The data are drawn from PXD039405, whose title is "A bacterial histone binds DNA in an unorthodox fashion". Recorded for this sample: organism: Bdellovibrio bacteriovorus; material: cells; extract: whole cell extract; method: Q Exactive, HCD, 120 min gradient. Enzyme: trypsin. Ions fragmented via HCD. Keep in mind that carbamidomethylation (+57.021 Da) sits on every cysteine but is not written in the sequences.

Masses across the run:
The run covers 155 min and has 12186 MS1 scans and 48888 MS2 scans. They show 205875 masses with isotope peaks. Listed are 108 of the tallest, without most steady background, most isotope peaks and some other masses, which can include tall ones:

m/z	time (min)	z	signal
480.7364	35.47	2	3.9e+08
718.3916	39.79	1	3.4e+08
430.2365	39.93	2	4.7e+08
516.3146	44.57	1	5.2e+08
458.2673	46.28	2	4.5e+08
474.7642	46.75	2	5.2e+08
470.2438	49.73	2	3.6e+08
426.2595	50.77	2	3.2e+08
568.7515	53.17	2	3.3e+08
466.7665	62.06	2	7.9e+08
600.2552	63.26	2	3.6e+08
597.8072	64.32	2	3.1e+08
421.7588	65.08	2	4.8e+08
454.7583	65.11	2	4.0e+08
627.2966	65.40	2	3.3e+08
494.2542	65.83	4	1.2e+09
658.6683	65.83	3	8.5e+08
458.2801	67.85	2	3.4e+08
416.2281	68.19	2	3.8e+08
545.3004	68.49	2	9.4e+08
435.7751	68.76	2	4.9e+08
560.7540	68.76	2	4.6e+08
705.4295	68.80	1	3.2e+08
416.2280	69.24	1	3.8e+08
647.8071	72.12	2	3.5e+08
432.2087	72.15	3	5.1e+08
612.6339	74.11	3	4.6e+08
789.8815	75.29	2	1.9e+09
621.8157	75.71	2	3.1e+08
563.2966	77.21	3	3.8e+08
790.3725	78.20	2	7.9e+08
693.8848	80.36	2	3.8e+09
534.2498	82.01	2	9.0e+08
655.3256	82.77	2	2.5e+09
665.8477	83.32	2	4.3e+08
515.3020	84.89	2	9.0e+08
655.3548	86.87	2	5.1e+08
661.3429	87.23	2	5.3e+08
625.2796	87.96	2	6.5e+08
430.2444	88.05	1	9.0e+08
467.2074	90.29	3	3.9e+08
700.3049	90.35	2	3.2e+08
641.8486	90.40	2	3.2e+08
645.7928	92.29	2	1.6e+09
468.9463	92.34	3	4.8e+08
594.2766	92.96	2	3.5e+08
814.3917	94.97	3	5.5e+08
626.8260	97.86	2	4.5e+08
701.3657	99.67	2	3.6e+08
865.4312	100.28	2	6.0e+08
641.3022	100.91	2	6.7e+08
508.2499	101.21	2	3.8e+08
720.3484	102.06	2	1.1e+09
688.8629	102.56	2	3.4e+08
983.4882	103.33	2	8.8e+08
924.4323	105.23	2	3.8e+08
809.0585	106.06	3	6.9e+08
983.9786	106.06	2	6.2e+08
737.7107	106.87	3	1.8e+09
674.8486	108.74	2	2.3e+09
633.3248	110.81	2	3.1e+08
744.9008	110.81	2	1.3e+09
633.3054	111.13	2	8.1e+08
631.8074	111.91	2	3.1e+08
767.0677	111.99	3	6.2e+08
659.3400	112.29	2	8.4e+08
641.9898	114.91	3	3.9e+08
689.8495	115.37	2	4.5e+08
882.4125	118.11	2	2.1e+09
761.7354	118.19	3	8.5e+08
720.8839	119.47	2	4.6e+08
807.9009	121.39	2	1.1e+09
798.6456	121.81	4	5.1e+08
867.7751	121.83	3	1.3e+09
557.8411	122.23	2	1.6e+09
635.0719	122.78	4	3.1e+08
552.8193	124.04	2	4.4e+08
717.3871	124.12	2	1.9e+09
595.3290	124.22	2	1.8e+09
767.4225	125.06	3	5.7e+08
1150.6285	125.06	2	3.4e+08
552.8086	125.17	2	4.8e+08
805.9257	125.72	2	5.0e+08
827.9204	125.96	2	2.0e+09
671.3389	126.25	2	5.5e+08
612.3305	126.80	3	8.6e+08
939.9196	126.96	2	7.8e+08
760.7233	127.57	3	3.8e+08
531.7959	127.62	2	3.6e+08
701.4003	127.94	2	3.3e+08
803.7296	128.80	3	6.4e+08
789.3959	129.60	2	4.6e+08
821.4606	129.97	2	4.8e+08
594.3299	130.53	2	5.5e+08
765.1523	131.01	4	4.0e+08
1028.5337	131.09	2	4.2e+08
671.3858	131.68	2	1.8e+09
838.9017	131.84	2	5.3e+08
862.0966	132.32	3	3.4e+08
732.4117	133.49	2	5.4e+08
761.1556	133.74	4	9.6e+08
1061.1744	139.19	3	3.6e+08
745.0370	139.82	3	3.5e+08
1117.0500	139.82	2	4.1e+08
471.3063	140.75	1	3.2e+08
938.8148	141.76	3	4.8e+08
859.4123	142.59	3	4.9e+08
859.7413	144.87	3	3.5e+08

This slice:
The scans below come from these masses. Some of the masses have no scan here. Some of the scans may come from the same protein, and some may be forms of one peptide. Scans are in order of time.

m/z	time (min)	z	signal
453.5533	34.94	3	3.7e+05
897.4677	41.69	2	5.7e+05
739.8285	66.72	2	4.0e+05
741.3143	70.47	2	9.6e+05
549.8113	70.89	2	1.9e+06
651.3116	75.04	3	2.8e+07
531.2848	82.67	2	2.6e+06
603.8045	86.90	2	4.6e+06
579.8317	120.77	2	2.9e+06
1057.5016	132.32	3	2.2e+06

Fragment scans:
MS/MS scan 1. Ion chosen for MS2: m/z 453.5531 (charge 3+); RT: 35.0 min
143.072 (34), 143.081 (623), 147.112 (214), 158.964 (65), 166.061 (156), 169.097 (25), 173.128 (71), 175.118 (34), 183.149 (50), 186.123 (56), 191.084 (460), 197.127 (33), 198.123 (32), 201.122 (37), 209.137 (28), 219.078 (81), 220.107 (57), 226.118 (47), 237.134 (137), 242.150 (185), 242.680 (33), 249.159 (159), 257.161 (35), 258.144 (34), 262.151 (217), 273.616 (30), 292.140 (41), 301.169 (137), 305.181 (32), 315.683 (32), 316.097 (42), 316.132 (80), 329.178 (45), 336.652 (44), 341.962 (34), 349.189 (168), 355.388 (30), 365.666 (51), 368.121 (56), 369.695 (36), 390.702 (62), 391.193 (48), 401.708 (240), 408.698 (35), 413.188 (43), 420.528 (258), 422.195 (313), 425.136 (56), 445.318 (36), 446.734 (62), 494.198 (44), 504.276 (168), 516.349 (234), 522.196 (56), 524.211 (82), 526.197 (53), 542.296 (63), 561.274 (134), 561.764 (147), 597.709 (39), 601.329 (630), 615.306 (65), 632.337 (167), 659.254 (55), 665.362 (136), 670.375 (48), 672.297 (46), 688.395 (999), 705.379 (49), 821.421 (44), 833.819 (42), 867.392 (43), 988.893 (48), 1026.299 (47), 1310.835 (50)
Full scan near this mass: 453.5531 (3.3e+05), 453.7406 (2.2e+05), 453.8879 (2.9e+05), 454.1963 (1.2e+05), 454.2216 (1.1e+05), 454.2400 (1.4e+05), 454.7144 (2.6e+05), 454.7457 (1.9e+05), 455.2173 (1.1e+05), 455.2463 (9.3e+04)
Ranked matches:
* VHDDGPHPLESR: low
* VHDDGPHPIESR: low
The I/L forms fit the peaks equally well.
Assigned peaks (top candidate): 175.12 (y1); 209.14 (a2); 237.13 (b2); 262.15 (y2); 292.14 (internal GPH); 301.17 (y5++); 368.12 (internal HDD); 369.70 (y6++); 391.19 (y3); 420.53 (y11+++); 446.73 (y8++); 504.28 (y4); 524.21 (b5); 561.76 (y10++); 601.33 (y5)

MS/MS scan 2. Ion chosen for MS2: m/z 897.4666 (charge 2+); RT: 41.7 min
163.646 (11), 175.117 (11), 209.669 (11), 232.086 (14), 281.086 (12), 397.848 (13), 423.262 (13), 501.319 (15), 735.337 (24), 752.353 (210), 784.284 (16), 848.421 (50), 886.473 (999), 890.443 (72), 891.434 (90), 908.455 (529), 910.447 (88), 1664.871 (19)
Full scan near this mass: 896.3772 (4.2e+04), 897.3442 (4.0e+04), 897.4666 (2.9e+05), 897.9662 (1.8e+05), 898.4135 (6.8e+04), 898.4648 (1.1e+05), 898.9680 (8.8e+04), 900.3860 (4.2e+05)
Ranked matches: unidentified

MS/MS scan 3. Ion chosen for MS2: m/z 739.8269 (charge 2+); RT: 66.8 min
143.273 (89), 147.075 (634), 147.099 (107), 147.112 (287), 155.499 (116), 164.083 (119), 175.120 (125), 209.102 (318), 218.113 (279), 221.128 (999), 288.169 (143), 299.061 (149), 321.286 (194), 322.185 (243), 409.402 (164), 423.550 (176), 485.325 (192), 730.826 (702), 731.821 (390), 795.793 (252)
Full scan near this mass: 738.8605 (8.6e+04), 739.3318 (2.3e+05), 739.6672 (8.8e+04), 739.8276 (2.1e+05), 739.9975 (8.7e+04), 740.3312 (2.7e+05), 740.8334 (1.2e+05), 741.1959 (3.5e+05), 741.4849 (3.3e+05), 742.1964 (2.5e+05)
Ranked matches: not identified

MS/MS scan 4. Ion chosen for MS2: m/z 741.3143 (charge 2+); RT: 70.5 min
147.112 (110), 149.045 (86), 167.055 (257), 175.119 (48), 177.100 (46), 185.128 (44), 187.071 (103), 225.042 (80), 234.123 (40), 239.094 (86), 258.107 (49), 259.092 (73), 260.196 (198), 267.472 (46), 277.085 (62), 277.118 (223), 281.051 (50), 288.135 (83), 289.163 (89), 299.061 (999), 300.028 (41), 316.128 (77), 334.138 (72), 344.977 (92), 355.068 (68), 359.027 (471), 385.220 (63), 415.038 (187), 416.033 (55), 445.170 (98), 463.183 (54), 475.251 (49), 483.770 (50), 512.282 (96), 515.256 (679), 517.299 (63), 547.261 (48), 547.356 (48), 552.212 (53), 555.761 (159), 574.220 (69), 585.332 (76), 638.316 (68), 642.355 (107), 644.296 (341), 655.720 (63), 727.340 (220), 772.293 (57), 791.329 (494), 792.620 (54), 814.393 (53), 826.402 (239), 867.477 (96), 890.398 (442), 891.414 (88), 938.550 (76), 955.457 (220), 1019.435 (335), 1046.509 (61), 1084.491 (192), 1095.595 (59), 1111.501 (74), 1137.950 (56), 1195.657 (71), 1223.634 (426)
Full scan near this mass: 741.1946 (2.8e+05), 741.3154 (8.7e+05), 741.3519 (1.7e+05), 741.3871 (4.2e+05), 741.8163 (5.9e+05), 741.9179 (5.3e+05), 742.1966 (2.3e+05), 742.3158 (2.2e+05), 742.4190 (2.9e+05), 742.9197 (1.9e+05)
Ranked matches:
* EGFEEVM[+15.9949]EPENR: high
Assigned peaks: 175.12 (y1); 187.07 (b2); 289.16 (y2); 316.13 (b3-H2O); 334.14 (b3); 445.17 (b4-H2O); 463.18 (b4); 515.26 (y4); 574.22 (b5-H2O); 644.30 (y5); 791.33 (y6); 826.40 (y7-CH4SO); 890.40 (y7); 1019.44 (y8); 1084.49 (y9-CH4SO)
Likely co-fragmented peptide: RIDTVGPQVGAELK/2 at m/z 741.92, with 147.11 (y1); 260.20 (y2); 385.22 (b3); 517.30 (y5); 585.33 (b5); 642.36 (b6); 1223.63 (b12)

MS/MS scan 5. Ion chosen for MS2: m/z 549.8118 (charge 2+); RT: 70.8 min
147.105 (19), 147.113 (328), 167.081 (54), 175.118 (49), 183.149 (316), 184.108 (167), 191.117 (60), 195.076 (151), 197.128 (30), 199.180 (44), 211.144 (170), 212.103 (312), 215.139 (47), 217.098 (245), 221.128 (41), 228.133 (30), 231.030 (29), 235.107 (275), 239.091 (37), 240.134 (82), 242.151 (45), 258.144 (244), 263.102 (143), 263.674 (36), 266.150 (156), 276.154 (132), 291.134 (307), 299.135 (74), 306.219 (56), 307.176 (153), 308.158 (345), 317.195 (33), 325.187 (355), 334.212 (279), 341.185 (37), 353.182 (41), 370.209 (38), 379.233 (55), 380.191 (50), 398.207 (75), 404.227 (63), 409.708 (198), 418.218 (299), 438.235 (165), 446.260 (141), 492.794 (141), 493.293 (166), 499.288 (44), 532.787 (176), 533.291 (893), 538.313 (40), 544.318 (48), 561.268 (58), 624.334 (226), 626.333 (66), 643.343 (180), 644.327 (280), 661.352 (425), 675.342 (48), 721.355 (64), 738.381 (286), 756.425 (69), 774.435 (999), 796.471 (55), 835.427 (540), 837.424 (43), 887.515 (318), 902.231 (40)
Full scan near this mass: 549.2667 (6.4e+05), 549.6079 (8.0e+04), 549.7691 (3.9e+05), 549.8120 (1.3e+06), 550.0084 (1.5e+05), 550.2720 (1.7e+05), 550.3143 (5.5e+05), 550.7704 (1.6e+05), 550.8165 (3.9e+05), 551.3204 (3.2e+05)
Ranked matches:
* NPILQSGLEK: high
Assigned peaks: 147.11 (y1); 183.15 (internal PI-CO); 184.11 (a2); 195.08 (b2-NH3); 211.14 (internal PI); 212.10 (b2); 242.15 (internal LQ); 258.14 (y2-H2O); 276.15 (y2); 307.18 (b3-H2O); 308.16 (b3-NH3); 325.19 (b3); 446.26 (y4); 492.79 (y9++); 493.29 (y9++ M+1); 533.29 (y5); 643.34 (y6-H2O); 644.33 (y6-NH3); 661.35 (y6); 756.43 (y7-H2O); 774.44 (y7); 887.52 (y8)

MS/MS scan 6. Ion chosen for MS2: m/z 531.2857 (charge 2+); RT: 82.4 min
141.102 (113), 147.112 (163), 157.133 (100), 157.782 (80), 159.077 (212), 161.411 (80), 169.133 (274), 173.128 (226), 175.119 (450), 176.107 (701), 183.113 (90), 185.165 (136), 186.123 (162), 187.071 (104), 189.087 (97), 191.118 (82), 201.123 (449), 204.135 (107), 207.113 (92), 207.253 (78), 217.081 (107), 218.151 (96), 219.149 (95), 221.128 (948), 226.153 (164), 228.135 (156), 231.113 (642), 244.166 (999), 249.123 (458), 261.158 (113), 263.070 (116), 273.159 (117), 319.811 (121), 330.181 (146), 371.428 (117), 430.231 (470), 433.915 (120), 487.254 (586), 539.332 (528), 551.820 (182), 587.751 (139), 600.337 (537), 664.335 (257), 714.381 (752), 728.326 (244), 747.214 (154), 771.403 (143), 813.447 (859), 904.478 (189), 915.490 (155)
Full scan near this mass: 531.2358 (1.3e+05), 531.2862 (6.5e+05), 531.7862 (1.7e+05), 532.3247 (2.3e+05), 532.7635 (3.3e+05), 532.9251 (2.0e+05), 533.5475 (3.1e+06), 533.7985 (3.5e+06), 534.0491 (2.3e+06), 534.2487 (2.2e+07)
Ranked matches:
* FTVNLGGEPK: high
Assigned peaks: 147.11 (y1); 159.08 (internal GE-CO); 173.13 (internal TV-CO); 183.11 (internal TV-H2O); 187.07 (internal GE); 201.12 (internal TV); 221.13 (a2); 228.14 (internal NL); 231.11 (b2-H2O); 244.17 (y2); 249.12 (b2); 330.18 (b3-H2O); 430.23 (y4); 487.25 (y5); 600.34 (y6); 714.38 (y7); 813.45 (y8)

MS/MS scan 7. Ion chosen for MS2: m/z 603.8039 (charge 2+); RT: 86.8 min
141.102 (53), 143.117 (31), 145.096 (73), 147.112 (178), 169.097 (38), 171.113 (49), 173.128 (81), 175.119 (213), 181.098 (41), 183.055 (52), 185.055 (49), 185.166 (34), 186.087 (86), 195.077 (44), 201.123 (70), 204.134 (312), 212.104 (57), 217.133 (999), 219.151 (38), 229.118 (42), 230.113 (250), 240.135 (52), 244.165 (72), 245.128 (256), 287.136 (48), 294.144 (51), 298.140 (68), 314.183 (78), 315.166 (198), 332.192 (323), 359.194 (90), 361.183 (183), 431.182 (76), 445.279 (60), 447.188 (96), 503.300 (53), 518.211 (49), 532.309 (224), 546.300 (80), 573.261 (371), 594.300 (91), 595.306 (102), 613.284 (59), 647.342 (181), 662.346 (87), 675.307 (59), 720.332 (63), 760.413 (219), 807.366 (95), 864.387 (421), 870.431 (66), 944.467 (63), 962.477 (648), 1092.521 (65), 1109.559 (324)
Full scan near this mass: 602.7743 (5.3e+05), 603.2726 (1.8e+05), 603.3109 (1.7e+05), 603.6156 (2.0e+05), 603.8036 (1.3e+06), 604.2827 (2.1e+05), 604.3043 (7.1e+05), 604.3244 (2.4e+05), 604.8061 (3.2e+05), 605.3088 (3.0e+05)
Ranked matches:
* PFSDLDSIQGK: high
Assigned peaks: 147.11 (y1); 173.13 (internal SI-CO); 186.09 (internal QG); 201.12 (internal SI); 204.13 (y2); 217.13 (a2); 229.12 (internal DL); 245.13 (b2); 314.18 (y3-H2O); 315.17 (y3-NH3); 332.19 (y3); 445.28 (y4); 447.19 (b4); 532.31 (y5); 647.34 (y6); 675.31 (b6); 760.41 (y7); 944.47 (y9-H2O); 962.48 (y9); 1092.52 (y10-NH3); 1109.56 (y10)

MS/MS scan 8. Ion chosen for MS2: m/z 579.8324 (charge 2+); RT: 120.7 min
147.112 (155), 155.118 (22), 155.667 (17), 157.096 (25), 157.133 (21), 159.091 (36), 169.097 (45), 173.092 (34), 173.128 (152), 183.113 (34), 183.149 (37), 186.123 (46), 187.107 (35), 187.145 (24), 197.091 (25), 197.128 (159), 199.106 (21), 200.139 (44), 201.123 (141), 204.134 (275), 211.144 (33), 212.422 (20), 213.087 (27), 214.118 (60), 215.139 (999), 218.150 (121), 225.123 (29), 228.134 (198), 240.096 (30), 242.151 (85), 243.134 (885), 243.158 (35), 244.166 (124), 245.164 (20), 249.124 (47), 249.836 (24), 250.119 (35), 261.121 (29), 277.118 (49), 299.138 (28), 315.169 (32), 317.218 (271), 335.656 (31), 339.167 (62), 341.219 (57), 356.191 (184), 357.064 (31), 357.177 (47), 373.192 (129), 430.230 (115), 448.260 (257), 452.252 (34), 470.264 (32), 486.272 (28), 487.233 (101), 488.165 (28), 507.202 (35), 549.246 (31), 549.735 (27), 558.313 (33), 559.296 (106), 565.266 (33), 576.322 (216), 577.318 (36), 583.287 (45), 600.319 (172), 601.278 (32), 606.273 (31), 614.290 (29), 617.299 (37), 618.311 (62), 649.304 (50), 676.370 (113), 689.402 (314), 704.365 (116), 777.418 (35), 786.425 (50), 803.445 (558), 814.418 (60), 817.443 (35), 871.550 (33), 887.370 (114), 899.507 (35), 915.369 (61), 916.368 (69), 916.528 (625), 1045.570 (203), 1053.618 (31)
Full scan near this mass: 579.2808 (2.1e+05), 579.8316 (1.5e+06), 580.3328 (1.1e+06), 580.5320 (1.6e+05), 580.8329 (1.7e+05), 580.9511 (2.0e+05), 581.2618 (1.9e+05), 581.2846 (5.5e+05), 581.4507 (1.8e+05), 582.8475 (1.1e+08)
Ranked matches:
* LEINLQMLGK: high
Assigned peaks: 147.11 (y1); 186.12 (y2-H2O); 187.11 (y2-NH3); 200.14 (internal IN-CO); 204.13 (y2); 215.14 (a2); 225.12 (b2-H2O); 228.13 (internal IN); 242.15 (internal LQ); 243.13 (b2); 317.22 (y3); 339.17 (internal EIN-H2O); 341.22 (internal INL); 356.19 (internal NLQ); 357.18 (internal EIN); 373.19 (internal LQM); 448.26 (y4); 452.25 (b4-H2O); 470.26 (b4); 486.27 (internal LQML); 487.23 (internal NLQM); 559.30 (y5-NH3); 576.32 (y5); 689.40 (y6); 803.45 (y7); 899.51 (y8-NH3); 916.53 (y8); 1045.57 (y9)

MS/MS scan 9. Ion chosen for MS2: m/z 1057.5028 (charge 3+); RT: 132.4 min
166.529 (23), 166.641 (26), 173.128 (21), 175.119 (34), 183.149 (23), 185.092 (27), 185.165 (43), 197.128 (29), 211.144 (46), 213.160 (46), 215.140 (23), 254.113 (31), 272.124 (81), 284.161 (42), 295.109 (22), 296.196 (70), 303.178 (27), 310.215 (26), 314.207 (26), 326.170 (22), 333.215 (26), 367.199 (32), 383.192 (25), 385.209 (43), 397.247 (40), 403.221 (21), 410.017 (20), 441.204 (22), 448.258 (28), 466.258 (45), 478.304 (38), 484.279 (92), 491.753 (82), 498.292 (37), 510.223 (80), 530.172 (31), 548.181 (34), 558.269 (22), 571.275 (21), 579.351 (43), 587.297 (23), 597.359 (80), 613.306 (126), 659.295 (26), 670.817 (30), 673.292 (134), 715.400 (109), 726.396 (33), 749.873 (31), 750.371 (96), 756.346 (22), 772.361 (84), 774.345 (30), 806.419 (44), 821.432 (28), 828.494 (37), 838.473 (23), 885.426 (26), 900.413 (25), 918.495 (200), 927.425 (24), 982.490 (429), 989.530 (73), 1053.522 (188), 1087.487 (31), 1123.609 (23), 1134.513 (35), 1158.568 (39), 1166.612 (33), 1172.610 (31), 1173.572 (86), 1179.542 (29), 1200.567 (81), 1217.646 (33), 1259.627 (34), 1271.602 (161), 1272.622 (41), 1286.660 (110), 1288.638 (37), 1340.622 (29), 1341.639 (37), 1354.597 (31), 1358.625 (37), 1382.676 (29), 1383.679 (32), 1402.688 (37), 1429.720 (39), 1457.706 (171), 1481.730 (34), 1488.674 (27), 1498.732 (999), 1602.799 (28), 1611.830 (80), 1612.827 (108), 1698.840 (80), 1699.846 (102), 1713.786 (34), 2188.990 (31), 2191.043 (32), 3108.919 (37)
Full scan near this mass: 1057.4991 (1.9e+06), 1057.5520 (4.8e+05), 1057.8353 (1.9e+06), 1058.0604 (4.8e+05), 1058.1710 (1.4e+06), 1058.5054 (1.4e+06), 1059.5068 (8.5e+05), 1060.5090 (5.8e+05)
Ranked matches:
* ITEEDVDRELASVSDETDLAPLVYTM[+15.9949]DK: high
Assigned peaks: 197.13 (b2-H2O); 215.14 (b2); 326.17 (b3-H2O); 491.75 (y8++); 510.22 (y4); 670.82 (b12-H2O++); 673.29 (y5); 772.36 (y6); 885.43 (y7); 918.50 (y8-CH4SO); 982.49 (y8); 989.53 (y9-CH4SO); 1053.52 (y9); 1087.49 (b9); 1134.51 (b21-H2O++); 1166.61 (y10); 1200.57 (b10); 1217.65 (y11-CH4SO); 1271.60 (b11); 1340.62 (b12-H2O); 1341.64 (b12-NH3); 1358.63 (b12); 1382.68 (y12); 1383.68 (y12 M+1); 1429.72 (a13); 1457.71 (b13); 1713.79 (y15); 2188.99 (b20)

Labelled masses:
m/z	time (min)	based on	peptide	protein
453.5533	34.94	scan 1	VHDDGPHPLESR (I or L uncertain)	RDD domain-containing protein (Q6MNK7)
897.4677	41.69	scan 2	unlabelled	-
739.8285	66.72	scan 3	unlabelled	-
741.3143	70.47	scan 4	EGFEEVM[+15.9949]EPENR	fliL
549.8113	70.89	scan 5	NPILQSGLEK	RDD domain-containing protein (Q6MNK7)
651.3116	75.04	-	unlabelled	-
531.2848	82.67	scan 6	FTVNLGGEPK	fliL
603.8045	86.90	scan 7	PFSDLDSIQGK	fliL
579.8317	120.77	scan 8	LEINLQMLGK	fliL
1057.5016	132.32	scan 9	ITEEDVDRELASVSDETDLAPLVYTM[+15.9949]DK	fliL

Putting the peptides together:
- Scans 1 and 5: 2 peptides of RDD domain-containing protein (Bd1242, Q6MNK7). These scans cover residues 167-178 and 354-363 of its 408 residues.
- Scans 4, 6, 7, 8 and 9: 5 peptides of Flagellar protein FliL (fliL, Q6MNZ6). These scans cover residues 49-86, 91-112 and 127-137 of its 168 residues.